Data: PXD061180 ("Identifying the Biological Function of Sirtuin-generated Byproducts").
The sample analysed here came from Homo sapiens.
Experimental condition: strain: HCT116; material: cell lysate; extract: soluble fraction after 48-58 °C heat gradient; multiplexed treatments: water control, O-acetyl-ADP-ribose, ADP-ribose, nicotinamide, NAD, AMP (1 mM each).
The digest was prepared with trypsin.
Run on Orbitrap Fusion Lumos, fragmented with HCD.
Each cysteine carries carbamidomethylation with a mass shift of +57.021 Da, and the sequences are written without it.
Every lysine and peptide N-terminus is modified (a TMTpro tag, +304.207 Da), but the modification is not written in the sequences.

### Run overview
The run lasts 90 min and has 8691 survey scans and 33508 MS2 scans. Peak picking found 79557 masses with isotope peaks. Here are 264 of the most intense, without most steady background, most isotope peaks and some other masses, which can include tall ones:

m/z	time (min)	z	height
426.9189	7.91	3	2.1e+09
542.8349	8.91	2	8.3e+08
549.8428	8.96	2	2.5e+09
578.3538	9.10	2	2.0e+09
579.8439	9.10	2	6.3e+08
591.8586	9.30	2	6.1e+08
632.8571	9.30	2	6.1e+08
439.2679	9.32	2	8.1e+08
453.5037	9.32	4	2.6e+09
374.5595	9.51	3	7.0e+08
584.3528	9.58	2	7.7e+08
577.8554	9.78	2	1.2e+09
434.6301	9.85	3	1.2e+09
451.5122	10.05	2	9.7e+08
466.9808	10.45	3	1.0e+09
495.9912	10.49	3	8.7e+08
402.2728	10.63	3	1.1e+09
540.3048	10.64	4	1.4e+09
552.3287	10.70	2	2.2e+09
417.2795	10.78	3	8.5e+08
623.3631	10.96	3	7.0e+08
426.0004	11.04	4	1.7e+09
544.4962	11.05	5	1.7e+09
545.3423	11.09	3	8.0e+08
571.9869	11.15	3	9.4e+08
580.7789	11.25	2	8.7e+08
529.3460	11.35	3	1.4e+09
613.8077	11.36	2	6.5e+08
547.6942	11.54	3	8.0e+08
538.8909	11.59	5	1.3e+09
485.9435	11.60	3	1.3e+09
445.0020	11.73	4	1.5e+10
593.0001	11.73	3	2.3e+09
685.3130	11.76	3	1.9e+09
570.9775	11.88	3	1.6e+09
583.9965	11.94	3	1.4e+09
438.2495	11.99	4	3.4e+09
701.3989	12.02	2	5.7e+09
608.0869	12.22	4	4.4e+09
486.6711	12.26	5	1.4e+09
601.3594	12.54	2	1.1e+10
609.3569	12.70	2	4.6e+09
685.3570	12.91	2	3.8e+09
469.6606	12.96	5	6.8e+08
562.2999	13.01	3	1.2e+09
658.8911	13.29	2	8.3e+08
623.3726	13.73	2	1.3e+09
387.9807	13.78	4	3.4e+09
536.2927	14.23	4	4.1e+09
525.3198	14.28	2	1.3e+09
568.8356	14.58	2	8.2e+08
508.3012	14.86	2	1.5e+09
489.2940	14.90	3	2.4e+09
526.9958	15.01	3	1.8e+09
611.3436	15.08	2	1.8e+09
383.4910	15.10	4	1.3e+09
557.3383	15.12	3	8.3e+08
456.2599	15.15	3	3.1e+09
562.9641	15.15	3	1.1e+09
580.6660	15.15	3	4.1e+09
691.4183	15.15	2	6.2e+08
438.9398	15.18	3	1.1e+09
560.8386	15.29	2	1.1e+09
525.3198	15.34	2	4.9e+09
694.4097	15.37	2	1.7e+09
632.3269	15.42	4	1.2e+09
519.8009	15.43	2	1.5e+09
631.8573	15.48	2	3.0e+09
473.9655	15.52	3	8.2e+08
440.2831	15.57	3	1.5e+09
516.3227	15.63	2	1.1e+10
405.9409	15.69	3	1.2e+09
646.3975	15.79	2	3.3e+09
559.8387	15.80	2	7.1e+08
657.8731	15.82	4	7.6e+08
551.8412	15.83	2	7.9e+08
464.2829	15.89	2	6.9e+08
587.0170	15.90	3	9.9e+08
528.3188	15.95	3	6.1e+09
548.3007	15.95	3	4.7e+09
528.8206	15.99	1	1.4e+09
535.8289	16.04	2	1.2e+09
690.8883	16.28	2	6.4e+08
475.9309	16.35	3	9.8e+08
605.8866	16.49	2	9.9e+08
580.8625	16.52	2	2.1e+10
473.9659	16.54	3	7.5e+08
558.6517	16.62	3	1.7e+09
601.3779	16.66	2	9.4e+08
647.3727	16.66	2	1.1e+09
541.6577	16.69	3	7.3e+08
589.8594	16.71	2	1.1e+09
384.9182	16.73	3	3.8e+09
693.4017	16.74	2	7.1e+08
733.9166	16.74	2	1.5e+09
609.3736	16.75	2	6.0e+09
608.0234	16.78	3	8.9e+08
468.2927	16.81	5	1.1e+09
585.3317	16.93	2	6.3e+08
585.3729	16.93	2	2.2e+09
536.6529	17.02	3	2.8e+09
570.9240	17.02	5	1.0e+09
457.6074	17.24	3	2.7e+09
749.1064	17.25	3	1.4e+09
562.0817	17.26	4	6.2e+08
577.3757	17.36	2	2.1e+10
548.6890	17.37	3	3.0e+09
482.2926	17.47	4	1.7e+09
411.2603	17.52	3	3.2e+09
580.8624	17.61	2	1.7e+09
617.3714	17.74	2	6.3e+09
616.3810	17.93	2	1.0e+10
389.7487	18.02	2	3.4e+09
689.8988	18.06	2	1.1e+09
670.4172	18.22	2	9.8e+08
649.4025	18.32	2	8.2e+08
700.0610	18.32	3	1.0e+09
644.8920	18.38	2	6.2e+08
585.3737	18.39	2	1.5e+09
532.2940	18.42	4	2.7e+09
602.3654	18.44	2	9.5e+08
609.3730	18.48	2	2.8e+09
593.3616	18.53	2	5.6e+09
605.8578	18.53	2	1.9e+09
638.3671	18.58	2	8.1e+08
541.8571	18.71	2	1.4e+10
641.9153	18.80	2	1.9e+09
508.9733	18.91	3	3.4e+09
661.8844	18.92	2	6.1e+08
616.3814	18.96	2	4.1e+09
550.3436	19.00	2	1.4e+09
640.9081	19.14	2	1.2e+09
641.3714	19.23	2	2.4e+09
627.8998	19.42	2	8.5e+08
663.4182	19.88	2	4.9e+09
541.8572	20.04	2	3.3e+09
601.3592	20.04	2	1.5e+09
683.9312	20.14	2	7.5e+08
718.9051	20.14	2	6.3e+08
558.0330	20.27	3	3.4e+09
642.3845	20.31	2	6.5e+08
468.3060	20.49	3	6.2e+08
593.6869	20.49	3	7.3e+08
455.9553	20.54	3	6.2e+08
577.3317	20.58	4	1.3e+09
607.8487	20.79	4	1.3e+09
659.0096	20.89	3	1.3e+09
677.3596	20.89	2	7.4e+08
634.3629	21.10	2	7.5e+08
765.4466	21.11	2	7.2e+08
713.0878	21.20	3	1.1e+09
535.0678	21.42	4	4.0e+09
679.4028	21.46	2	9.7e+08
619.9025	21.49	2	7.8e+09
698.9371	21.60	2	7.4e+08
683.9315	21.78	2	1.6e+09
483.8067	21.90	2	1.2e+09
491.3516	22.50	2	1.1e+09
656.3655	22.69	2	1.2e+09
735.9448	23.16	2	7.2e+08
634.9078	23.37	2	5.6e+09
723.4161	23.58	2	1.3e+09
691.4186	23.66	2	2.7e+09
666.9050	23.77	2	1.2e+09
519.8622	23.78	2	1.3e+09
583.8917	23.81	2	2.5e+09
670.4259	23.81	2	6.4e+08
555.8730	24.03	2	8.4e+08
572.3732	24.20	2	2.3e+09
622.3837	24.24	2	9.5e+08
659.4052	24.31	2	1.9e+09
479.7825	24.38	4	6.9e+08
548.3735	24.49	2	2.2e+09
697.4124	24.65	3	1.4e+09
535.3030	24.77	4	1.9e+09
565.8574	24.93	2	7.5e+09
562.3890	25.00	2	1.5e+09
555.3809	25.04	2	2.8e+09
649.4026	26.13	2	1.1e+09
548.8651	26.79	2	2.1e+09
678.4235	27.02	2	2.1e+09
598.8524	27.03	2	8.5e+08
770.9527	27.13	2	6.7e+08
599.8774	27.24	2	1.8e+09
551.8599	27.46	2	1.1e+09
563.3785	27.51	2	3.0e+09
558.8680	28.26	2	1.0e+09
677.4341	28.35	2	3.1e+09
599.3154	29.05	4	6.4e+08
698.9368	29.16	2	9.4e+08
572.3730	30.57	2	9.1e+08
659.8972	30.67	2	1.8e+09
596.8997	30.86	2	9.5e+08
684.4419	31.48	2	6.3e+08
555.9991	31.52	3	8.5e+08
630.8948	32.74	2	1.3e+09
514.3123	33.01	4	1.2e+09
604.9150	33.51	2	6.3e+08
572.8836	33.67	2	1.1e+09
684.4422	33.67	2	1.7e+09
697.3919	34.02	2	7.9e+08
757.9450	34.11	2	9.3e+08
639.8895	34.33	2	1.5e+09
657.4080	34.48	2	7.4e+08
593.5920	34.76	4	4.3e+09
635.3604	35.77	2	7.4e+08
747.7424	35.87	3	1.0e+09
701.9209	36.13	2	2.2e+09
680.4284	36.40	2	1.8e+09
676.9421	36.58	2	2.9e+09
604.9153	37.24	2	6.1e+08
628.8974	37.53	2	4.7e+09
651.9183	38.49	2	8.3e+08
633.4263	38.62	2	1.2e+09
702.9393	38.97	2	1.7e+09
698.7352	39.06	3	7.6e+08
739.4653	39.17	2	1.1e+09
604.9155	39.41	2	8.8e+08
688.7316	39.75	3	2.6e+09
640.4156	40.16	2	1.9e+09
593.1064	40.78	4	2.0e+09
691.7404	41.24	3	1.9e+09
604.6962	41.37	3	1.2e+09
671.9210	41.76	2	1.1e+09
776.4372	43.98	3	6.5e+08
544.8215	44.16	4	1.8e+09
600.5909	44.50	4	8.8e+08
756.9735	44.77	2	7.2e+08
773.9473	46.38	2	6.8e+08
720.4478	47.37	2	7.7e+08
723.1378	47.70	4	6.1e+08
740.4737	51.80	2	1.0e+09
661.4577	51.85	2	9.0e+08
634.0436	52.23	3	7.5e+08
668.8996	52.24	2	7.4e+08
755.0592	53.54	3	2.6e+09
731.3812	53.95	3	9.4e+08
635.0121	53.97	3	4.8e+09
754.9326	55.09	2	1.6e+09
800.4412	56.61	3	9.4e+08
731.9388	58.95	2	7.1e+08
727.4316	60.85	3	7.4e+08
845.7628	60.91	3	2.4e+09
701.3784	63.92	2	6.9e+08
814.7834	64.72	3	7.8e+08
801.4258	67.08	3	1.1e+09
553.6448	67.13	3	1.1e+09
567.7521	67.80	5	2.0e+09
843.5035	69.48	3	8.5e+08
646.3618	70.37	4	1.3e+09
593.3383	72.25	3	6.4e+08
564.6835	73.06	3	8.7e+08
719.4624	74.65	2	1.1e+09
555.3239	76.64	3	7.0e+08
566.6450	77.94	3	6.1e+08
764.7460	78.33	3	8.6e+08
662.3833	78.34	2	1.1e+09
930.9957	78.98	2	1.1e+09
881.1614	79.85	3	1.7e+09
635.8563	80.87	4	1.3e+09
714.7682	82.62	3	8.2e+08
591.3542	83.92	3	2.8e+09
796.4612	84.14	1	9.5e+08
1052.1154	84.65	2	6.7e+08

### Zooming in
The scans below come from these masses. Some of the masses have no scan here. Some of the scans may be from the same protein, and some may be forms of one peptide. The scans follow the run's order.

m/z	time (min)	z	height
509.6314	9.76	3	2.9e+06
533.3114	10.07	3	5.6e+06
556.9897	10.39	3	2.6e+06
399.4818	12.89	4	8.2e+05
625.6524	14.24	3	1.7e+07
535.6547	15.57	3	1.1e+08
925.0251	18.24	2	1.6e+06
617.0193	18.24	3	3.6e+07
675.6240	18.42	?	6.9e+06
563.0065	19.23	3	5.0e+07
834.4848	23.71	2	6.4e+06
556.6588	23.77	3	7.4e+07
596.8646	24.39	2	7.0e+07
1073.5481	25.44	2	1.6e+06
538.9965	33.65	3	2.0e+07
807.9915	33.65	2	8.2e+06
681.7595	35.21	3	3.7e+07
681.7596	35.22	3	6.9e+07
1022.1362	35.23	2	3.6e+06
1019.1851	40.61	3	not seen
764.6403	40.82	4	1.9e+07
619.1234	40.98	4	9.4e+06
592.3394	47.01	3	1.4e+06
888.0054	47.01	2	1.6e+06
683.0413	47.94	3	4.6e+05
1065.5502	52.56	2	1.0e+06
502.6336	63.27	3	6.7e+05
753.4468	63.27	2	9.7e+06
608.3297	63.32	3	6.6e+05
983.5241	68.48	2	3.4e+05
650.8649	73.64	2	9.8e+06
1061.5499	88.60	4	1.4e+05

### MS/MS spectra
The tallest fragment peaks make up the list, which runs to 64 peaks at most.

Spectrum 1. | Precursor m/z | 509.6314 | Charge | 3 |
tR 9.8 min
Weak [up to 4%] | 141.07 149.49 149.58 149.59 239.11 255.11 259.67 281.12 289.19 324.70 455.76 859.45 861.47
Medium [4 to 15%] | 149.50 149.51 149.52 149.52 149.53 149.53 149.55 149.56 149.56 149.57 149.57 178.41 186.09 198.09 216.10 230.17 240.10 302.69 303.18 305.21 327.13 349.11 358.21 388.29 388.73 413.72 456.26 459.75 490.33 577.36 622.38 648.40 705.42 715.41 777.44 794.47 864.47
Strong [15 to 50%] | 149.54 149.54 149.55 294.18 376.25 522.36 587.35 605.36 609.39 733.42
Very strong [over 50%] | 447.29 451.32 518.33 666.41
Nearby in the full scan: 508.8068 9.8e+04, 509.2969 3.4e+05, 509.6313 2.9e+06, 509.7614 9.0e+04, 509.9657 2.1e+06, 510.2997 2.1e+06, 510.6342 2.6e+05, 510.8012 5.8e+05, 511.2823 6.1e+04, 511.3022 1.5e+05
Interpreted peaks: 451.32 -> y(1)+ +K; 522.36 -> y(2)+ +A; 609.39 -> y(3)+ +S; 666.41 -> y(4)+ +G; 794.47 -> y(5)+ +Q; 376.25 -> b(1)+ +A; 447.29 -> b(2)+ +A; 518.33 -> b(3)+ +A; 605.36 -> b(4)+ +S; 733.42 -> b(5)+ +Q; 861.47 -> b(6)+ +Q; 648.40 -> y(4)-H2O+; 324.70 -> y(4)-H2O++; 777.44 -> y(5)-NH3+; 388.73 -> y(5)-H2O++; 587.35 -> b(4)-H2O+; 715.41 -> b(5)-H2O+; 490.33 -> a(3)+; 577.36 -> a(4)+; 705.42 -> a(5)+; 186.09 -> internal QG; 198.09 -> internal SQ-H2O; 216.10 -> internal SQ; 305.21 -> tag ion
Ranked matches:
- AAASQQGSAK: 99%

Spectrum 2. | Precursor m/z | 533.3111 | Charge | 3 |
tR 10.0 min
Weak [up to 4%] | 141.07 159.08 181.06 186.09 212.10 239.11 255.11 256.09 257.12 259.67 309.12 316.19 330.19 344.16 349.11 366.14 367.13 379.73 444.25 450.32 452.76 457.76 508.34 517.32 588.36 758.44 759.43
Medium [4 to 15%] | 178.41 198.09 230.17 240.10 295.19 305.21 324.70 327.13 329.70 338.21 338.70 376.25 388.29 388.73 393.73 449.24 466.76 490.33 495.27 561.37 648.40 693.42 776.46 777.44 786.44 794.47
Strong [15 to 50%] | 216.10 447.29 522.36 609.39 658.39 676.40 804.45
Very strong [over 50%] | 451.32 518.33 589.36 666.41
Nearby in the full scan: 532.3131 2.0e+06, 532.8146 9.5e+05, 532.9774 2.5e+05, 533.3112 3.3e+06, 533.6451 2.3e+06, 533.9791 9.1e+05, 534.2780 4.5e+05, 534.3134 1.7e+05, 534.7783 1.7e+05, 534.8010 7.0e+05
Relative to scan 1, the neutral mass is about 71.04 Da heavier. The peaks in common include that scan's b(1)+, b(2)+, b(3)+, y(1)+, y(2)+, y(3)+, y(4)+ and y(5)+. Moved by the same mass: scan 1's b(4)+ to 676.40 (b(5)+ here), b(5)+ to 804.45 (b(6)+ here).
Interpreted peaks: 451.32 -> y(1)+ +K; 522.36 -> y(2)+ +A; 609.39 -> y(3)+ +S; 666.41 -> y(4)+ +G; 794.47 -> y(5)+ +Q; 376.25 -> b(1)+ +A; 447.29 -> b(2)+ +A; 518.33 -> b(3)+ +A; 589.36 -> b(4)+ +A; 676.40 -> b(5)+ +S; 804.45 -> b(6)+ +Q; 648.40 -> y(4)-H2O+; 324.70 -> y(4)-H2O++; 776.46 -> y(5)-H2O+; 777.44 -> y(5)-NH3+; 388.73 -> y(5)-H2O++; 452.76 -> y(6)-H2O++; 658.39 -> b(5)-H2O+; 786.44 -> b(6)-H2O+; 490.33 -> a(3)+; 561.37 -> a(4)+; 141.07 -> internal AS-H2O; 159.08 -> internal AS; 186.09 -> internal QG; 198.09 -> internal SQ-H2O; 216.10 -> internal SQ; 257.12 -> internal QQ; 344.16 -> internal SQQ; 305.21 -> tag ion
Ranked matches:
- AAAASQQGSAK: 99%

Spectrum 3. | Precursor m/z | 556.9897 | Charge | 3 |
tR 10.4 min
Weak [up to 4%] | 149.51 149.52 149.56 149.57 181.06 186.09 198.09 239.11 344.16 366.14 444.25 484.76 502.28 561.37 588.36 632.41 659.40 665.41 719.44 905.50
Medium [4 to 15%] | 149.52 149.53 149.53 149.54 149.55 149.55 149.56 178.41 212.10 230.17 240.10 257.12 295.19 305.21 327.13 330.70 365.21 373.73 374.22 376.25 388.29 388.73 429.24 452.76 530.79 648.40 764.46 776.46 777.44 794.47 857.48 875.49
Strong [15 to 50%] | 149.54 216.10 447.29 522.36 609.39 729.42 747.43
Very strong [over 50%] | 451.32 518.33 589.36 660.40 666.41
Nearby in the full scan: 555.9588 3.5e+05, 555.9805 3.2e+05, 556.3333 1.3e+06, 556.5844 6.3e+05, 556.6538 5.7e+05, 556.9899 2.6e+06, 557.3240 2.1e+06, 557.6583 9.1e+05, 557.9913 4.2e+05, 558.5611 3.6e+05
Relative to scan 2, this peptide measures about 71.04 Da heavier. Recurring here: that scan's b(2)+, b(3)+, b(4)+, y(1)+, y(2)+, y(3)+, y(4)+ and y(5)+. Moved by the same mass: scan 2's b(5)+ to 747.43 (b(6)+ here), b(6)+ to 875.49 (b(7)+ here).
Interpreted peaks: 451.32 -> y(1)+ +K; 522.36 -> y(2)+ +A; 609.39 -> y(3)+ +S; 666.41 -> y(4)+ +G; 794.47 -> y(5)+ +Q; 376.25 -> b(1)+ +A; 447.29 -> b(2)+ +A; 518.33 -> b(3)+ +A; 589.36 -> b(4)+ +A; 660.40 -> b(5)+ +A; 747.43 -> b(6)+ +S; 875.49 -> b(7)+ +Q; 648.40 -> y(4)-H2O+; 776.46 -> y(5)-H2O+; 777.44 -> y(5)-NH3+; 388.73 -> y(5)-H2O++; 905.50 -> y(6)-NH3+; 452.76 -> y(6)-H2O++; 729.42 -> b(6)-H2O+; 857.48 -> b(7)-H2O+; 561.37 -> a(4)+; 632.41 -> a(5)+; 719.44 -> a(6)+; 186.09 -> internal QG; 198.09 -> internal SQ-H2O; 216.10 -> internal SQ; 257.12 -> internal QQ; 344.16 -> internal SQQ; 305.21 -> tag ion
Ranked matches:
- AAAAASQQGSAK: 99%

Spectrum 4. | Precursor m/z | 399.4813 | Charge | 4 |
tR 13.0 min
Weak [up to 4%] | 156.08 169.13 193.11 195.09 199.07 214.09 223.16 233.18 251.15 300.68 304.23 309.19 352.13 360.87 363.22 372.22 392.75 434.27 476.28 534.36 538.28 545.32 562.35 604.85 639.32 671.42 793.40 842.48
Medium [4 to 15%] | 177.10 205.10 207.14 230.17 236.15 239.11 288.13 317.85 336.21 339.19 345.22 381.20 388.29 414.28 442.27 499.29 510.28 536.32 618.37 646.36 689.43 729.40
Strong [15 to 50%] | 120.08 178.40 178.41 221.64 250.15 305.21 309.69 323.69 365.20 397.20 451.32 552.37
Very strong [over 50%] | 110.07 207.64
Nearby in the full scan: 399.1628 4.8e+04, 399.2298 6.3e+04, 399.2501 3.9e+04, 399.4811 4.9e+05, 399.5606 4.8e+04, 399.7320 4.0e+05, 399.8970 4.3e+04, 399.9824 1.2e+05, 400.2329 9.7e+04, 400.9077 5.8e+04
Interpreted peaks: 451.32 -> y(1)+ +K; 552.37 -> y(2)+ +T; 689.43 -> y(3)+ +H; 345.22 -> y(3)++; 442.27 -> b(1)+ +H; 221.64 -> b(1)++; 499.29 -> b(2)+ +G; 250.15 -> b(2)++; 646.36 -> b(3)+ +F; 323.69 -> b(3)++; 793.40 -> b(4)+ +M[Oxidation]; 397.20 -> b(4)++; 534.36 -> y(2)-H2O+; 671.42 -> y(3)-H2O+; 336.21 -> y(3)-H2O++; 392.75 -> y(4)-H2O++; 729.40 -> b(4)-CH4SO+; 842.48 -> b(5)-CH4SO+; 414.28 -> a(1)+; 618.37 -> a(3)+; 177.10 -> internal GF-CO; 205.10 -> internal GF; 223.16 -> internal LH-CO; 239.11 -> internal HT; 251.15 -> internal LH; 352.13 -> internal GFM[Oxidation]; 110.07 -> Imm-H; 120.08 -> Imm-F; 305.21 -> tag ion
Ranked matches:
- HGFM[Oxidation]LHTK: 99%

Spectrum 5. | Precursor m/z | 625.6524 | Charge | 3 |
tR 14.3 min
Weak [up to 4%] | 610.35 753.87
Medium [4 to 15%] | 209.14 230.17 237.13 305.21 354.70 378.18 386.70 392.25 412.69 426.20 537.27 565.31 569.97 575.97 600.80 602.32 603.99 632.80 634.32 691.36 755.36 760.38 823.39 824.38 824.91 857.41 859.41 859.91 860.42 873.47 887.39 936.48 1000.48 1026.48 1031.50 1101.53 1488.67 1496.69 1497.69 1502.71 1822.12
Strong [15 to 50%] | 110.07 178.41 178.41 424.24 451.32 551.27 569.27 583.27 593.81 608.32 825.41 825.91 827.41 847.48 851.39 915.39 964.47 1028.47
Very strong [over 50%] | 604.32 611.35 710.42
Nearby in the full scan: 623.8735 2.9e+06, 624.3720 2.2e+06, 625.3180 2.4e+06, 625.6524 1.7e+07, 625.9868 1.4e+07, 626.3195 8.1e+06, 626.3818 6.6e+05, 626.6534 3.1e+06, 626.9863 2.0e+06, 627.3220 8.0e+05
Interpreted peaks: 451.32 -> y(1)+ +K; 611.35 -> y(2)+ +C; 710.42 -> y(3)+ +V; 847.48 -> y(4)+ +H; 424.24 -> y(4)++; 634.32 -> y(7)++ +M[Oxidation]CI; 392.25 -> b(1)+ +S; 608.32 -> b(3)+ +TD; 755.36 -> b(4)+ +M[Oxidation]; 915.39 -> b(5)+ +C; 1028.47 -> b(6)+ +I; 583.27 -> b(7)++ +H; 632.80 -> b(8)++ +V; 602.32 -> y(7)-CH4SO++; 691.36 -> b(4)-CH4SO+; 851.39 -> b(5)-CH4SO+; 964.47 -> b(6)-CH4SO+; 1101.53 -> b(7)-CH4SO+; 887.39 -> a(5)+; 1000.48 -> a(6)+; 604.32 -> p-CH4SO+++; 209.14 -> internal HV-CO; 237.13 -> internal HV; 110.07 -> Imm-H; 305.21 -> tag ion
Ranked matches:
- STDM[Oxidation]CIHVCK: 99%

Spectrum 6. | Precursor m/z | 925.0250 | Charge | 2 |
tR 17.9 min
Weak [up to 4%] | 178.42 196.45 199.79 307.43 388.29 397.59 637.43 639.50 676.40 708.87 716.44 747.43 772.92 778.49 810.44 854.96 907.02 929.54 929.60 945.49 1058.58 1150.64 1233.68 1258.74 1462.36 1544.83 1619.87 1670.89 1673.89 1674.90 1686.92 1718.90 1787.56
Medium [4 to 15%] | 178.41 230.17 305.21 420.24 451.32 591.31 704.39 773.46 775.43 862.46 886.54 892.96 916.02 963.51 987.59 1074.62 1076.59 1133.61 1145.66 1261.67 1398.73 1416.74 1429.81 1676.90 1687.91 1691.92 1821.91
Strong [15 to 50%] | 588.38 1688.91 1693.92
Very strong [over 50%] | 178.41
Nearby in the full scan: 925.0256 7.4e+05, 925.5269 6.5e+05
Interpreted peaks: 451.32 -> y(1)+ +K; 588.38 -> y(2)+ +H; 716.44 -> y(3)+ +Q; 773.46 -> y(4)+ +G; 886.54 -> y(5)+ +L; 987.59 -> y(6)+ +T; 1074.62 -> y(7)+ +S; 1145.66 -> y(8)+ +A; 1258.74 -> y(9)+ +L; 1429.81 -> y(11)+ +GN; 420.24 -> b(1)+ +D; 591.31 -> b(3)+ +GN; 704.39 -> b(4)+ +L; 775.43 -> b(5)+ +A; 862.46 -> b(6)+ +S; 963.51 -> b(7)+ +T; 1076.59 -> b(8)+ +L; 1133.61 -> b(9)+ +G; 1261.67 -> b(10)+ +Q; 1398.73 -> b(11)+ +H; 945.49 -> b(7)-H2O+; 1058.58 -> b(8)-H2O+; 676.40 -> a(4)+; 747.43 -> a(5)+; 1233.68 -> a(10)+; 916.02 -> p-H2O++; 305.21 -> tag ion
Ranked matches:
- DGNLASTLGQHK: 99%

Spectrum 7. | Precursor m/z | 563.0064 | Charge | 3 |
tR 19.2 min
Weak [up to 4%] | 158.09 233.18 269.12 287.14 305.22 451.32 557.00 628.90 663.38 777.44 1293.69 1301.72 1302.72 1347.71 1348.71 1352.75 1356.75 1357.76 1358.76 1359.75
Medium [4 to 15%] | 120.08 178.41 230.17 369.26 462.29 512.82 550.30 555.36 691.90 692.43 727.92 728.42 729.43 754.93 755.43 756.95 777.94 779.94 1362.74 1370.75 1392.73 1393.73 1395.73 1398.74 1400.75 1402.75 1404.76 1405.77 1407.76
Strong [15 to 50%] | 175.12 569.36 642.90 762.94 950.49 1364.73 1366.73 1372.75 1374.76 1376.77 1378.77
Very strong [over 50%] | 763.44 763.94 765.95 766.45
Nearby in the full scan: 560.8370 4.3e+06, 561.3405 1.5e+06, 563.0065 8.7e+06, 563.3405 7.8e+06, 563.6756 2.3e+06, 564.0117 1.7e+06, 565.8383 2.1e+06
Interpreted peaks: none
Ranked matches: unassigned

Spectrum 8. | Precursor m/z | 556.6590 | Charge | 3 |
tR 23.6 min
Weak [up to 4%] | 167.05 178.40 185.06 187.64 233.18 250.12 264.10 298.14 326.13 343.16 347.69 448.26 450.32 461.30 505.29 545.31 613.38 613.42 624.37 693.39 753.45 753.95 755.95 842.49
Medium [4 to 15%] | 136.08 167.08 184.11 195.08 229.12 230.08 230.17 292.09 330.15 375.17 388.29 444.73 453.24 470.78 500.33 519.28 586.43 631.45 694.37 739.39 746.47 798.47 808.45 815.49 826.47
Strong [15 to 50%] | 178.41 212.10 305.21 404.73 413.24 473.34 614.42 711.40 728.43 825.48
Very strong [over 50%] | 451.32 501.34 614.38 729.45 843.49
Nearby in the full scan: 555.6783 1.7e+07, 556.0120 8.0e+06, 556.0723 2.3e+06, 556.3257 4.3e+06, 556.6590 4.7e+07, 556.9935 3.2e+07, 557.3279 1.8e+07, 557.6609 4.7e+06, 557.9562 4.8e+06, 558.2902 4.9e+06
Interpreted peaks: 451.32 -> y(1)+ +K; 614.38 -> y(2)+ +Y; 728.43 -> y(3)+ +N; 825.48 -> y(4)+ +P; 413.24 -> y(4)++; 501.34 -> b(2)+ +PV; 614.42 -> b(3)+ +I; 729.45 -> b(4)+ +D; 843.49 -> b(5)+ +N; 711.40 -> y(3)-NH3+; 808.45 -> y(4)-NH3+; 404.73 -> y(4)-NH3++; 826.47 -> b(5)-NH3+; 473.34 -> a(2)+; 586.43 -> a(3)+; 815.49 -> a(5)+; 184.11 -> internal NP-CO; 212.10 -> internal NP; 229.12 -> internal ID; 230.08 -> internal DN; 343.16 -> internal IDN; 375.17 -> internal PNY; 136.08 -> Imm-Y; 305.21 -> tag ion
Ranked matches:
- PVIDNPNYK: 99%

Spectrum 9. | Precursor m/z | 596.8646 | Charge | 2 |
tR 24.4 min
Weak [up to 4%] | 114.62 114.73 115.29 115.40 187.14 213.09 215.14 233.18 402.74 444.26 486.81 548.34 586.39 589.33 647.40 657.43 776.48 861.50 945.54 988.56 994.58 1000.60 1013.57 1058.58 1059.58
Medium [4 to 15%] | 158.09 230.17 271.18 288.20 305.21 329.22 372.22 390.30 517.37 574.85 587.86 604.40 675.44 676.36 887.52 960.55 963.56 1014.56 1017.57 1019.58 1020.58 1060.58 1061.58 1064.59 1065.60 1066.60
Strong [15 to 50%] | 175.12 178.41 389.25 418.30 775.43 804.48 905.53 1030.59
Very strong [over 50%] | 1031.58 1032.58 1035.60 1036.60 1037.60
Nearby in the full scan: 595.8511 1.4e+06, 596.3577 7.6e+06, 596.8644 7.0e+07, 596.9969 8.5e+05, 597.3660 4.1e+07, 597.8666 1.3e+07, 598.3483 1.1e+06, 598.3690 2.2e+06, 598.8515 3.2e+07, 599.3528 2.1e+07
Interpreted peaks: 175.12 -> y(1)+ +R; 288.20 -> y(2)+ +L; 389.25 -> y(3)+ +T; 589.33 -> y(5)+ +AE; 676.36 -> y(6)+ +S; 775.43 -> y(7)+ +V; 418.30 -> b(1)+ +L; 517.37 -> b(2)+ +V; 604.40 -> b(3)+ +S; 675.44 -> b(4)+ +A; 804.48 -> b(5)+ +E; 905.53 -> b(6)+ +T; 158.09 -> y(1)-NH3+; 271.18 -> y(2)-NH3+; 372.22 -> y(3)-NH3+; 586.39 -> b(3)-H2O+; 657.43 -> b(4)-H2O+; 887.52 -> b(6)-H2O+; 1000.60 -> b(7)-H2O+; 390.30 -> a(1)+; 776.48 -> a(5)+; 587.86 -> p-H2O++; 305.21 -> tag ion
Ranked matches:
- LVSAETLR: 99%

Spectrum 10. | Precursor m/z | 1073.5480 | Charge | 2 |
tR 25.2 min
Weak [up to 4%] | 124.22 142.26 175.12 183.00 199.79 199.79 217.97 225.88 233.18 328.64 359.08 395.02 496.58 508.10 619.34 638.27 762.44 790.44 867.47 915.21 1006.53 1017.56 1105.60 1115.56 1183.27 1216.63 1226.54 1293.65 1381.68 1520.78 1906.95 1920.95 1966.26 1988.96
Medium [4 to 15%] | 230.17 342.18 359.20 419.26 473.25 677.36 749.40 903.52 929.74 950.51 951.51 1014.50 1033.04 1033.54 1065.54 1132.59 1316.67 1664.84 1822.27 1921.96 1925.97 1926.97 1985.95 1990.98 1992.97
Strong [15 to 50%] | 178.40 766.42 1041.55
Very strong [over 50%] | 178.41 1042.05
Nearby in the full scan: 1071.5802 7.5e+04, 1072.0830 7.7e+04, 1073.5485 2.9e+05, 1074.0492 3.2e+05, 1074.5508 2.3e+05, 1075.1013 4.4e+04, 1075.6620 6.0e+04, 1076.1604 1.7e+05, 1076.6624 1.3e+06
Interpreted peaks: 175.12 -> y(1)+ +R; 359.20 -> y(3)+ +PS; 473.25 -> y(4)+ +N; 766.42 -> y(7)+ +PPV; 867.47 -> y(8)+ +T; 1014.50 -> y(9)+ +M[Oxidation]; 419.26 -> b(1)+ +N; 677.36 -> b(4)+ +SGN; 790.44 -> b(5)+ +L; 903.52 -> b(6)+ +L; 1017.56 -> b(7)+ +N; 1132.59 -> b(8)+ +D; 342.18 -> y(3)-NH3+; 749.40 -> y(7)-NH3+; 950.51 -> y(9)-CH4SO+; 1065.54 -> y(10)-CH4SO+; 1226.54 -> y(11)-NH3+; 1115.56 -> b(8)-NH3+; 1316.67 -> b(10)-CH4SO+; 762.44 -> a(5)+; 1041.55 -> p-CH4SO++; 951.51 -> y(9)-CH4SO+ 13C
Ranked matches:
- NSGNLLNDM[Oxidation]TPPVNPSR: 99%

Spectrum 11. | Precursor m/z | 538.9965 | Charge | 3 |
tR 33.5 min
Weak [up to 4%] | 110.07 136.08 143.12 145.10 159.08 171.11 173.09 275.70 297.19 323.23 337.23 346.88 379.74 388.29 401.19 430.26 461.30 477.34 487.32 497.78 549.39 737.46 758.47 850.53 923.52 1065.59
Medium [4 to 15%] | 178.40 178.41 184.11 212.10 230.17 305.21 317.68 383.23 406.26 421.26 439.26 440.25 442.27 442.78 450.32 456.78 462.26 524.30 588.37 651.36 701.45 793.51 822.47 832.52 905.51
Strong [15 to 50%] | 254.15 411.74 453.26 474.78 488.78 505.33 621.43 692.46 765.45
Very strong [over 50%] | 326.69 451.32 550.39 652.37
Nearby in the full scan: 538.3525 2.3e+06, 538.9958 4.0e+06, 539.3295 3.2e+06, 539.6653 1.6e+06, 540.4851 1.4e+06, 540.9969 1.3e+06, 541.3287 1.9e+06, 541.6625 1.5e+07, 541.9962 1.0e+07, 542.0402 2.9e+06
Interpreted peaks: 451.32 -> y(1)+ +K; 550.39 -> y(2)+ +V; 275.70 -> y(2)++; 621.43 -> y(3)+ +A; 692.46 -> y(4)+ +A; 793.51 -> y(5)+ +T; 850.53 -> y(6)+ +G; 406.26 -> b(1)+ +T; 505.33 -> b(2)+ +V; 652.37 -> b(3)+ +M[Oxidation]; 765.45 -> b(4)+ +L; 822.47 -> b(5)+ +G; 923.52 -> b(6)+ +T; 1065.59 -> b(8)+ +AA; 832.52 -> y(6)-H2O+; 487.32 -> b(2)-H2O+; 588.37 -> b(3)-CH4SO+; 701.45 -> b(4)-CH4SO+; 758.47 -> b(5)-CH4SO+; 905.51 -> b(6)-H2O+; 477.34 -> a(2)+; 737.46 -> a(4)+; 143.12 -> internal LG-CO; 145.10 -> internal TA-CO; 159.08 -> internal GT; 171.11 -> internal LG; 173.09 -> internal TA; 305.21 -> tag ion
Ranked matches:
- TVM[Oxidation]LGTAAVK: 99%

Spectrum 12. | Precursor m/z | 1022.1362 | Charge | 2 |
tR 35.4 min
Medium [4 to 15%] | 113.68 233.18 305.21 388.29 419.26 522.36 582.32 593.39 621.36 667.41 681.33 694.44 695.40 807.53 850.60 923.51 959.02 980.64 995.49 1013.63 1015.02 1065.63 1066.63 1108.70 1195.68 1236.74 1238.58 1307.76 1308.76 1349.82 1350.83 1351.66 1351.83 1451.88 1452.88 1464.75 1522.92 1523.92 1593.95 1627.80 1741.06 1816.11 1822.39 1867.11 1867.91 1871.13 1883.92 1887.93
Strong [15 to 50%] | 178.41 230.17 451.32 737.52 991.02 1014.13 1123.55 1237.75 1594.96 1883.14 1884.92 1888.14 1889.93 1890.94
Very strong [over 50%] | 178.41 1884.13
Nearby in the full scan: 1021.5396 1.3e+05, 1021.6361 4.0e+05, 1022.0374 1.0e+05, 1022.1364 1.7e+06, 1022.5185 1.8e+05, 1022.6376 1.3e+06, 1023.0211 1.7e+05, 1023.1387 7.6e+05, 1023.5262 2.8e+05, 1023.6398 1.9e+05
Interpreted peaks: 451.32 -> y(1)+ +K; 522.36 -> y(2)+ +A; 593.39 -> y(3)+ +A; 694.44 -> y(4)+ +T; 807.53 -> y(5)+ +L; 737.52 -> b(1)+ +K; 850.60 -> b(2)+ +I; 1236.74 -> b(5)+ +EQE; 1349.82 -> b(6)+ +L; 1013.63 -> p-NH3++; 305.21 -> tag ion
Ranked matches:
- KIEQELTAAK: 90%

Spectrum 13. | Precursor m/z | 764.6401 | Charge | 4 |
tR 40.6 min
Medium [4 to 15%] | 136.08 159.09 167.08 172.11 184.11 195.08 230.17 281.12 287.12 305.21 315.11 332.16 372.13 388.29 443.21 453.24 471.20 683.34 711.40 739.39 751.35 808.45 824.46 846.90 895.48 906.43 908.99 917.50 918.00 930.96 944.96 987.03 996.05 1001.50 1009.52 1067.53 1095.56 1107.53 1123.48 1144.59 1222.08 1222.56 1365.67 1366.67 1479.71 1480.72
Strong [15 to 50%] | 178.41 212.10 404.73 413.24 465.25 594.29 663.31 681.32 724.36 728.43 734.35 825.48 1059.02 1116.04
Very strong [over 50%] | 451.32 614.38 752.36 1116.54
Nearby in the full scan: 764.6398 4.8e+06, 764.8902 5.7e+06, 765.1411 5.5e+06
Against scan 8, this peptide measures about 1387.58 Da heavier. Recurring here: scan 8's y(1)+, y(2)+, y(3)+, y(4)+ and y(4)++.
Interpreted peaks: 451.32 -> y(1)+ +K; 614.38 -> y(2)+ +Y; 728.43 -> y(3)+ +N; 825.48 -> y(4)+ +P; 413.24 -> y(4)++; 824.46 -> y(11)++; 917.50 -> y(12)++ +W; 465.25 -> b(1)+ +C; 594.29 -> b(2)+ +E; 681.32 -> b(3)+ +S; 752.36 -> b(4)+ +A; 906.43 -> b(6)+ +PG; 1123.48 -> b(8)+ +CG; 1222.56 -> b(9)+ +V; 846.90 -> b(12)++ +WQR; 944.96 -> b(14)++ +PV; 1001.50 -> b(15)++ +I; 1059.02 -> b(16)++ +D; 1116.04 -> b(17)++ +N; 711.40 -> y(3)-NH3+; 808.45 -> y(4)-NH3+; 404.73 -> y(4)-NH3++; 908.99 -> y(12)-NH3++; 987.03 -> y(14)-NH3++; 1095.56 -> y(16)-NH3++; 663.31 -> b(3)-H2O+; 734.35 -> b(4)-H2O+; 1107.53 -> b(17)-NH3++; 724.36 -> a(4)+; 184.11 -> internal NP-CO; 212.10 -> internal NP; 315.11 -> internal PGC; 372.13 -> internal PGCG; 471.20 -> internal PGCGV; 136.08 -> Imm-Y; 159.09 -> Imm-W; 305.21 -> tag ion; 918.00 -> y(12)++ 13C; 1116.54 -> b(17)++ 13C
Ranked matches:
- CESAPGCGVWQRPVIDNPNYK: 99%

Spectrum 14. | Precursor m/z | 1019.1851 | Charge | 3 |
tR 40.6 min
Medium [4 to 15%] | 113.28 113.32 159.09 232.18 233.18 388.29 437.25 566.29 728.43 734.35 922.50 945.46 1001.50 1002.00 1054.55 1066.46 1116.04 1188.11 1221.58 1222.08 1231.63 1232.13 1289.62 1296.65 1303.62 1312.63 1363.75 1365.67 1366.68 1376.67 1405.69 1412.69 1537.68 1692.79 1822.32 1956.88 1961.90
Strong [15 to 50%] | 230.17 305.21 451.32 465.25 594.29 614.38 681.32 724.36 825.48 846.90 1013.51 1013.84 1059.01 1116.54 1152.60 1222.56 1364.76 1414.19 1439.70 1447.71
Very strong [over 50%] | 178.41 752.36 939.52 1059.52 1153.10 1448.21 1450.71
Same neutral mass as scan 13, at another charge and at about the same time. The peaks in common include that scan's b(12)++, b(15)++, b(16)++, b(17)++, y(1)+, y(2)+, y(3)+ and y(4)+.
Interpreted peaks: 451.32 -> y(1)+ +K; 614.38 -> y(2)+ +Y; 728.43 -> y(3)+ +N; 825.48 -> y(4)+ +P; 939.52 -> y(5)+ +N; 1054.55 -> y(6)+ +D; 1363.75 -> y(9)+ +PVI; 1152.60 -> y(17)++; 1188.11 -> y(18)++ +A; 1231.63 -> y(19)++ +S; 465.25 -> b(1)+ +C; 594.29 -> b(2)+ +E; 681.32 -> b(3)+ +S; 752.36 -> b(4)+ +A; 1066.46 -> b(7)+ +PGC; 1222.56 -> b(9)+ +GV; 1692.79 -> b(12)+ +WQR; 846.90 -> b(12)++; 1001.50 -> b(15)++ +PVI; 1059.01 -> b(16)++ +D; 1116.04 -> b(17)++ +N; 1221.58 -> b(19)++ +PN; 922.50 -> y(5)-NH3+; 734.35 -> b(4)-H2O+; 437.25 -> a(1)+; 566.29 -> a(2)+; 724.36 -> a(4)+; 1013.51 -> p-NH3+++; 159.09 -> Imm-W; 305.21 -> tag ion; 1002.00 -> b(15)++ 13C; 1013.84 -> p-NH3+++ 13C; 1059.52 -> b(16)++ 13C; 1116.54 -> b(17)++ 13C; 1153.10 -> y(17)++ 13C; 1222.08 -> b(19)++ 13C; 1232.13 -> y(19)++ 13C; 1364.76 -> y(9)+ 13C
Ranked matches:
- CESAPGCGVWQRPVIDNPNYK: 99%

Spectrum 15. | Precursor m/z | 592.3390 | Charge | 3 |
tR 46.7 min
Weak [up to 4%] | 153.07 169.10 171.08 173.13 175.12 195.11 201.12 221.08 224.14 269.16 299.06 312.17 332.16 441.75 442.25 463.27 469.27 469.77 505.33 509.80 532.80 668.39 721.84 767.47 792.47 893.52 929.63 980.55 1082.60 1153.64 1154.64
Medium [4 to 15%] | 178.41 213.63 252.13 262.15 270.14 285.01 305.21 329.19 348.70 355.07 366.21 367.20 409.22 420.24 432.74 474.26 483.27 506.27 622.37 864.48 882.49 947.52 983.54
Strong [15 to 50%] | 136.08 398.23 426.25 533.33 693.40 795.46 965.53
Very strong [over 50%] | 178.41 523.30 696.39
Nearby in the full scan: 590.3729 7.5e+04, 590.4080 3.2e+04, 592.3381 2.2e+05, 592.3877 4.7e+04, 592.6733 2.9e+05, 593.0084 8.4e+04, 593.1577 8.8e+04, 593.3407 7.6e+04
Interpreted peaks: 175.12 -> y(1)+ +R; 329.19 -> y(3)+ +PG; 426.25 -> y(4)+ +P; 213.63 -> y(4)++; 523.30 -> y(5)+ +P; 262.15 -> y(5)++; 622.37 -> y(6)+ +V; 693.40 -> y(7)+ +A; 792.47 -> y(8)+ +V; 893.52 -> y(9)+ +T; 980.55 -> y(10)+ +S; 420.24 -> b(1)+ +D; 533.33 -> b(2)+ +I; 696.39 -> b(3)+ +Y; 795.46 -> b(4)+ +V; 882.49 -> b(5)+ +S; 983.54 -> b(6)+ +T; 1082.60 -> b(7)+ +V; 1153.64 -> b(8)+ +A; 312.17 -> y(3)-NH3+; 409.22 -> y(4)-NH3+; 506.27 -> y(5)-NH3+; 864.48 -> b(5)-H2O+; 965.53 -> b(6)-H2O+; 505.33 -> a(2)+; 668.39 -> a(3)+; 767.47 -> a(4)+; 173.13 -> internal TV-CO; 195.11 -> internal PP; 201.12 -> internal TV; 252.13 -> internal PPG; 136.08 -> Imm-Y; 305.21 -> tag ion; 1154.64 -> b(8)+ 13C
Ranked matches:
- DIYVSTVAVPPPGR: 99%

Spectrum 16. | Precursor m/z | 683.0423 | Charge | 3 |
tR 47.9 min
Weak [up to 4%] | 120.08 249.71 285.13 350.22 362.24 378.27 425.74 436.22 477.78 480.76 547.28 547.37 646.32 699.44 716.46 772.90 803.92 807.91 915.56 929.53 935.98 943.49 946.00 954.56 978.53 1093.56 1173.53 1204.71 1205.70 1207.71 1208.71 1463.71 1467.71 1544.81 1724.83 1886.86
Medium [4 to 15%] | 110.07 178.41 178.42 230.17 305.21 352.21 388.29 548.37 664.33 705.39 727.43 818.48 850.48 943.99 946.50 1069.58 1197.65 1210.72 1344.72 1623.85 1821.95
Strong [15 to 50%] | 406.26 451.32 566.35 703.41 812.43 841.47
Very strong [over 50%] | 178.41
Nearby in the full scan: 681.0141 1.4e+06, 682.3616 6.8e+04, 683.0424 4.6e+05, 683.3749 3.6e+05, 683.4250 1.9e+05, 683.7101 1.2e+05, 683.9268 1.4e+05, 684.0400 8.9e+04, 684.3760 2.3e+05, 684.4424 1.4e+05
Interpreted peaks: 451.32 -> y(1)+ +K; 566.35 -> y(2)+ +D; 703.41 -> y(3)+ +H; 352.21 -> y(3)++; 850.48 -> y(4)+ +F; 425.74 -> y(4)++; 978.53 -> y(5)+ +Q; 1093.56 -> y(6)+ +D; 547.28 -> y(6)++; 1544.81 -> y(10)+; 772.90 -> y(10)++; 406.26 -> b(1)+ +T; 727.43 -> b(4)+ +PE[Dehydrated]L; 841.47 -> b(5)+ +N; 954.56 -> b(6)+ +L; 1069.58 -> b(7)+ +D; 1197.65 -> b(8)+ +Q; 1344.72 -> b(9)+ +F; 480.76 -> y(5)-H2O++; 1623.85 -> y(11)-H2O+; 812.43 -> y(11)-H2O++; 378.27 -> a(1)+; 699.44 -> a(4)+; 285.13 -> internal FH; 436.22 -> internal PE[Dehydrated]LN; 664.33 -> internal PE[Dehydrated]LNLD; 110.07 -> Imm-H; 120.08 -> Imm-F; 305.21 -> tag ion
Ranked matches:
- TPE[Dehydrated]LNLDQFHDK: 85%
- something else: 15%

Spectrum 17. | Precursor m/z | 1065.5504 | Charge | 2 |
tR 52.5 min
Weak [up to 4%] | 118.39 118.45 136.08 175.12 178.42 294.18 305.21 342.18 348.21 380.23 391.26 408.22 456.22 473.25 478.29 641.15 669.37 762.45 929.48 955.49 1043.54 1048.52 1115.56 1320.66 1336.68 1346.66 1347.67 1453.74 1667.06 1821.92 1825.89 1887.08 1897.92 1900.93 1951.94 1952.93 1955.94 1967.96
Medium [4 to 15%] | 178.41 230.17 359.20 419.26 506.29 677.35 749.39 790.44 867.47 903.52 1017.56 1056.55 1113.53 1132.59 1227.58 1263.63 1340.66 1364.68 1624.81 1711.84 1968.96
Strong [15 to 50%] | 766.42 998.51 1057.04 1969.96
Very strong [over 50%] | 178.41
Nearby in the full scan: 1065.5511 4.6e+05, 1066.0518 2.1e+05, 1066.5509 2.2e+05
Against scan 10, the neutral mass is about 16.00 Da lighter. Recurring here: that scan's b(6)+, b(7)+, b(8)+, y(1)+, y(3)+, y(4)+, y(7)+ and y(8)+. Moved by the same mass: scan 10's y(9)+ to 998.51.
Interpreted peaks: 175.12 -> y(1)+ +R; 359.20 -> y(3)+ +PS; 473.25 -> y(4)+ +N; 669.37 -> y(6)+ +PV; 766.42 -> y(7)+ +P; 867.47 -> y(8)+ +T; 998.51 -> y(9)+ +M; 1113.53 -> y(10)+ +D; 1227.58 -> y(11)+ +N; 1340.66 -> y(12)+ +L; 1453.74 -> y(13)+ +L; 1624.81 -> y(15)+ +GN; 1711.84 -> y(16)+ +S; 419.26 -> b(1)+ +N; 506.29 -> b(2)+ +S; 677.35 -> b(4)+ +GN; 790.44 -> b(5)+ +L; 903.52 -> b(6)+ +L; 1017.56 -> b(7)+ +N; 1132.59 -> b(8)+ +D; 1263.63 -> b(9)+ +M; 1364.68 -> b(10)+ +T; 342.18 -> y(3)-NH3+; 456.22 -> y(4)-NH3+; 749.39 -> y(7)-NH3+; 1115.56 -> b(8)-NH3+; 1346.66 -> b(10)-H2O+; 391.26 -> a(1)+; 478.29 -> a(2)+; 762.45 -> a(5)+; 1336.68 -> a(10)+; 1056.55 -> p-H2O++; 1057.04 -> p-NH3++; 294.18 -> internal PPV; 408.22 -> internal PPVN; 305.21 -> tag ion; 1347.67 -> b(10)-H2O+ 13C
Ranked matches:
- NSGNLLNDMTPPVNPSR: 99%

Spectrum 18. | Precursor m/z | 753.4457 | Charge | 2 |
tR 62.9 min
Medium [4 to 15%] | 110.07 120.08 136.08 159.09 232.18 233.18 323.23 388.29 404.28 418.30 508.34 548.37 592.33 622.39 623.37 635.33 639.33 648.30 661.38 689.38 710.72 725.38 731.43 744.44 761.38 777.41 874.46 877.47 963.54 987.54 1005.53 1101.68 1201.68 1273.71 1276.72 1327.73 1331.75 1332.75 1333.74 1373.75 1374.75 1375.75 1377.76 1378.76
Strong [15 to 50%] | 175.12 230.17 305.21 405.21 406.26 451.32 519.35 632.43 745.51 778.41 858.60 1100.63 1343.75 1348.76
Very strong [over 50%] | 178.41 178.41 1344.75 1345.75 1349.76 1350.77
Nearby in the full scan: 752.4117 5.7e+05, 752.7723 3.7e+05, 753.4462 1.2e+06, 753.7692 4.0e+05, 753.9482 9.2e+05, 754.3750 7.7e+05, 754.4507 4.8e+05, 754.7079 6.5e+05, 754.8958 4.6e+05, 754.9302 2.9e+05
Interpreted peaks: 175.12 -> y(1)+ +R; 405.21 -> y(3)+ +TE; 648.30 -> y(5)+ +QD; 761.38 -> y(6)+ +L; 874.46 -> y(7)+ +L; 987.54 -> y(8)+ +L; 1100.63 -> y(9)+ +L; 406.26 -> b(1)+ +T; 519.35 -> b(2)+ +L; 632.43 -> b(3)+ +L; 745.51 -> b(4)+ +L; 858.60 -> b(5)+ +L; 1101.68 -> b(7)+ +QD; 744.44 -> p-H2O++; 305.21 -> tag ion
Ranked matches:
- TLLLLQDTER: 99%

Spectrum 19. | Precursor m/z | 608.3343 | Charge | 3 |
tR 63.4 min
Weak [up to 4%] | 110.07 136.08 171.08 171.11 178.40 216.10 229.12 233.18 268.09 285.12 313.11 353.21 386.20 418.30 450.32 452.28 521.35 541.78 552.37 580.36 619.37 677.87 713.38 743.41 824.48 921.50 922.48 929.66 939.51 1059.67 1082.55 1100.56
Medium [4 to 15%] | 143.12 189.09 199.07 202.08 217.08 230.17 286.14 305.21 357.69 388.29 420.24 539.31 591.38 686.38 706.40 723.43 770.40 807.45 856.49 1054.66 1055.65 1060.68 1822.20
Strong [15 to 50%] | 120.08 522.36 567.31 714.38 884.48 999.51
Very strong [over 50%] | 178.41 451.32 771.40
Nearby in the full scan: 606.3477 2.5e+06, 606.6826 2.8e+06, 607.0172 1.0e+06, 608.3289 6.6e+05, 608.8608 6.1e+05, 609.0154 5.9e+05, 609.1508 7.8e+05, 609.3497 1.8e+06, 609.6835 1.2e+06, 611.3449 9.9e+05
Interpreted peaks: 451.32 -> y(1)+ +K; 522.36 -> y(2)+ +A; 723.43 -> y(4)+ +NS; 824.48 -> y(5)+ +T; 939.51 -> y(6)+ +D; 420.24 -> b(1)+ +D; 567.31 -> b(2)+ +F; 714.38 -> b(3)+ +F; 771.40 -> b(4)+ +G; 884.48 -> b(5)+ +L; 999.51 -> b(6)+ +D; 1100.56 -> b(7)+ +T; 591.38 -> y(3)-H2O+; 706.40 -> y(4)-NH3+; 353.21 -> y(4)-H2O++; 807.45 -> y(5)-NH3+; 921.50 -> y(6)-H2O+; 922.48 -> y(6)-NH3+; 1082.55 -> b(7)-H2O+; 539.31 -> a(2)+; 686.38 -> a(3)+; 743.41 -> a(4)+; 856.49 -> a(5)+; 143.12 -> internal GL-CO; 171.11 -> internal GL; 189.09 -> internal DT-CO; 199.07 -> internal DT-H2O; 202.08 -> internal NS; 216.10 -> internal TN; 217.08 -> internal DT; 229.12 -> internal LD; 286.14 -> internal GLD; 120.08 -> Imm-F; 305.21 -> tag ion
Ranked matches:
- DFFGLDTNSAK: 99%

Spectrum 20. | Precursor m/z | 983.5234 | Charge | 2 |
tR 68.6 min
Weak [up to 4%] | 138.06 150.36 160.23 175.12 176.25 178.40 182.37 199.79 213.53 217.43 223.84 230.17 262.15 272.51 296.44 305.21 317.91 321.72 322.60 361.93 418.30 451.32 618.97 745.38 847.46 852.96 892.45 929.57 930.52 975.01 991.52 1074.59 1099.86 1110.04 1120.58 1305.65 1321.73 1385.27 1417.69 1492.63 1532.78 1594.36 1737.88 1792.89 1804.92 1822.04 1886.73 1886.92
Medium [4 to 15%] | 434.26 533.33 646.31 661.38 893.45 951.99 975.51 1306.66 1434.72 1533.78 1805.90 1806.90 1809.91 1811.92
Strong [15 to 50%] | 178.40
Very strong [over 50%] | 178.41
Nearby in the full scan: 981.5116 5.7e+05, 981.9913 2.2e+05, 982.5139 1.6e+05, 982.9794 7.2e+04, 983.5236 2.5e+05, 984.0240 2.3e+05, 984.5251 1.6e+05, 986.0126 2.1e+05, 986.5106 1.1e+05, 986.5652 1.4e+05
Interpreted peaks: 175.12 -> y(1)+ +R; 262.15 -> y(2)+ +S; 646.31 -> y(6)+; 745.38 -> y(7)+ +V; 892.45 -> y(8)+ +F; 991.52 -> y(9)+ +V; 1305.65 -> y(11)+ +WQ; 1532.78 -> y(13)+ +VQ; 434.26 -> b(1)+ +E; 533.33 -> b(2)+ +V; 661.38 -> b(3)+ +Q; 847.46 -> b(4)+ +W; 975.51 -> b(5)+ +Q; 1074.59 -> b(6)+ +V; 975.01 -> p-NH3++; 305.21 -> tag ion
Ranked matches:
- EVQWQVFVPSAESR: 99%

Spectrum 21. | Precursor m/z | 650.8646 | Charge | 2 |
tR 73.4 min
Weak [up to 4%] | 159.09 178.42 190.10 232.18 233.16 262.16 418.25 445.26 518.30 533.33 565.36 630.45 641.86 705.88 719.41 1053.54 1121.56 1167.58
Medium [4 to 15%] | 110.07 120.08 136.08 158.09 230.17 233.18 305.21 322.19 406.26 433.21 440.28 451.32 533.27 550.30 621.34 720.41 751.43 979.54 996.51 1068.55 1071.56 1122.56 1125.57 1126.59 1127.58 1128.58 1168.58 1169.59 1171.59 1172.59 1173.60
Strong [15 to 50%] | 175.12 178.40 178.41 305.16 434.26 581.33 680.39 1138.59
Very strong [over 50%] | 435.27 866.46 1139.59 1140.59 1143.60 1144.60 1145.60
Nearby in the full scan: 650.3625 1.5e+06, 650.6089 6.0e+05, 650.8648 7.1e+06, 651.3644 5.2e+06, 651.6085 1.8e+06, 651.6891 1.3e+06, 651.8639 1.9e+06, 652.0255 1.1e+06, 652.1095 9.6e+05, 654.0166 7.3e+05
Interpreted peaks: 175.12 -> y(1)+ +R; 322.19 -> y(2)+ +F; 435.27 -> y(3)+ +I; 550.30 -> y(4)+ +D; 621.34 -> y(5)+ +A; 720.41 -> y(6)+ +V; 434.26 -> b(1)+ +E; 581.33 -> b(2)+ +F; 680.39 -> b(3)+ +V; 751.43 -> b(4)+ +A; 866.46 -> b(5)+ +D; 979.54 -> b(6)+ +I; 158.09 -> y(1)-NH3+; 305.16 -> y(2)-NH3+; 418.25 -> y(3)-NH3+; 533.27 -> y(4)-NH3+; 406.26 -> a(1)+; 641.86 -> p-H2O++; 433.21 -> internal FVAD; 120.08 -> Imm-F; 305.21 -> tag ion
Ranked matches:
- EFVADIFR: 99%

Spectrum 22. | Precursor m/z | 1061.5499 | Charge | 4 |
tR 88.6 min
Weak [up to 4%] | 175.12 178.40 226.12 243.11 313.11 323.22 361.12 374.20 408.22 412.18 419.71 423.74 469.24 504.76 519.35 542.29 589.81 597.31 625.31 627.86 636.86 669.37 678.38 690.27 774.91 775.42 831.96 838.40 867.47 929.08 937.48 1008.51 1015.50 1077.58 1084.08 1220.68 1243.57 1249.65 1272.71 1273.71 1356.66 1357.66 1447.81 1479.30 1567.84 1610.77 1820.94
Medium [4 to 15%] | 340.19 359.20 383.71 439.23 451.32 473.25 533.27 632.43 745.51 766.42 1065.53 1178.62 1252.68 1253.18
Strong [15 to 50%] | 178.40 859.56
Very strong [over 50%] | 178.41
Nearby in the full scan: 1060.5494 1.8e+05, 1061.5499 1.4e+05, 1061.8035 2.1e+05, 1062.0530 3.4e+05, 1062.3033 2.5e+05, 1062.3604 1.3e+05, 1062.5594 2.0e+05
Relative to scan 10, this peptide measures about 2097.09 Da heavier. Shared peaks include that scan's y(1)+, y(3)+, y(4)+, y(7)+ and y(8)+.
Interpreted peaks: 175.12 -> y(1)+ +R; 359.20 -> y(3)+ +PS; 473.25 -> y(4)+ +N; 669.37 -> y(6)+ +PV; 766.42 -> y(7)+ +P; 383.71 -> y(7)++; 867.47 -> y(8)+ +T; 1243.57 -> y(11)+ +NDM[Oxidation]; 1356.66 -> y(12)+ +L; 519.35 -> b(2)+ +TL; 632.43 -> b(3)+ +I; 745.51 -> b(4)+ +L; 859.56 -> b(5)+ +N; 1272.71 -> b(9)+; 1065.53 -> y(10)-CH4SO+; 408.22 -> internal PPVN; 690.27 -> internal PDNSFE; 1273.71 -> b(9)+ 13C; 1357.66 -> y(12)+ 13C
Ranked matches:
- TLILNPDNSFEILVDQSVVNSGNLLNDM[Oxidation]TPPVNPSR: 90%

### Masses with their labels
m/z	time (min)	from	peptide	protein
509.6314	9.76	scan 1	AAASQQGSAK	TBL1XR1
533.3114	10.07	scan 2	AAAASQQGSAK	TBL1XR1
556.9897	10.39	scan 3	AAAAASQQGSAK	TBL1XR1
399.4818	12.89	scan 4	HGFM[Oxidation]LHTK	DCAF15
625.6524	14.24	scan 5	STDM[Oxidation]CIHVCK	TBL1XR1
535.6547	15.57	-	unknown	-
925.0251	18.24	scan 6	DGNLASTLGQHK	TBL1XR1 (or a close relative)
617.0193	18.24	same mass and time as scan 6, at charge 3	DGNLASTLGQHK	TBL1XR1 (or a close relative)
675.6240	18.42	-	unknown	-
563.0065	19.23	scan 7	unknown	-
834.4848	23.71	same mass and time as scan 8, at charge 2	PVIDNPNYK	CANX
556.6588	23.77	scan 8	PVIDNPNYK	CANX
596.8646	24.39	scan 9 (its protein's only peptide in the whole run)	LVSAETLR	POLG2 (rests on one peptide)
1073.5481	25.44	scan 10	NSGNLLNDM[Oxidation]TPPVNPSR	CANX
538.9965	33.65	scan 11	TVM[Oxidation]LGTAAVK	RAB25
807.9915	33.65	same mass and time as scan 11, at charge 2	TVM[Oxidation]LGTAAVK	RAB25
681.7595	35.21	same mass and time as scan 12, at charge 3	KIEQELTAAK	CHMP4B
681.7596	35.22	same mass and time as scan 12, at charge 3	KIEQELTAAK	CHMP4B
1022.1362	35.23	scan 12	KIEQELTAAK	CHMP4B
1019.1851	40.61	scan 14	CESAPGCGVWQRPVIDNPNYK	CANX
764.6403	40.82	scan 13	CESAPGCGVWQRPVIDNPNYK	CANX
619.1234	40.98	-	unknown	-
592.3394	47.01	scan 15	DIYVSTVAVPPPGR	DCAF15
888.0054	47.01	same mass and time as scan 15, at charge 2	DIYVSTVAVPPPGR	DCAF15
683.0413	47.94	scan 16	TPE[Dehydrated]LNLDQFHDK	CANX
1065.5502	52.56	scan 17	NSGNLLNDMTPPVNPSR	CANX
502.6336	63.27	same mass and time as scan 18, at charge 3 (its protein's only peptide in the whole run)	TLLLLQDTER	ERICH1 (rests on one peptide)
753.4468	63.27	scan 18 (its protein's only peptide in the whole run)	TLLLLQDTER	ERICH1 (rests on one peptide)
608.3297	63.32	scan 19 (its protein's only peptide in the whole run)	DFFGLDTNSAK	NUFIP1 (rests on one peptide)
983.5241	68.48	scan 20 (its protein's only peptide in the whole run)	EVQWQVFVPSAESR	NISCH (rests on one peptide)
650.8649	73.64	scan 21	EFVADIFR	DCAF15
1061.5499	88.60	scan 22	TLILNPDNSFEILVDQSVVNSGNLLNDM[Oxidation]TPPVNPSR	CANX

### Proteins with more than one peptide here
- Scans 1, 2, 3, 5 and 6: 5 peptides of F-box-like/WD repeat-containing protein TBL1XR1 (TBL1XR1, Q9BZK7). These scans cover residues 114-125, 255-266 and 326-335 of its 514 residues. 1 of the peptides could also come from a close relative.
- Scans 4, 15 and 21: 3 peptides of DDB1- and CUL4-associated factor 15 (DCAF15, Q66K64). These scans cover residues 179-192, 214-221 and 322-329 of its 600 residues.
- Scans 8, 10, 13, 14, 16, 17 and 22: 5 peptides of Calnexin (CANX, P27824). These scans cover residues 171-182, 239-274 and 360-380 of its 592 residues.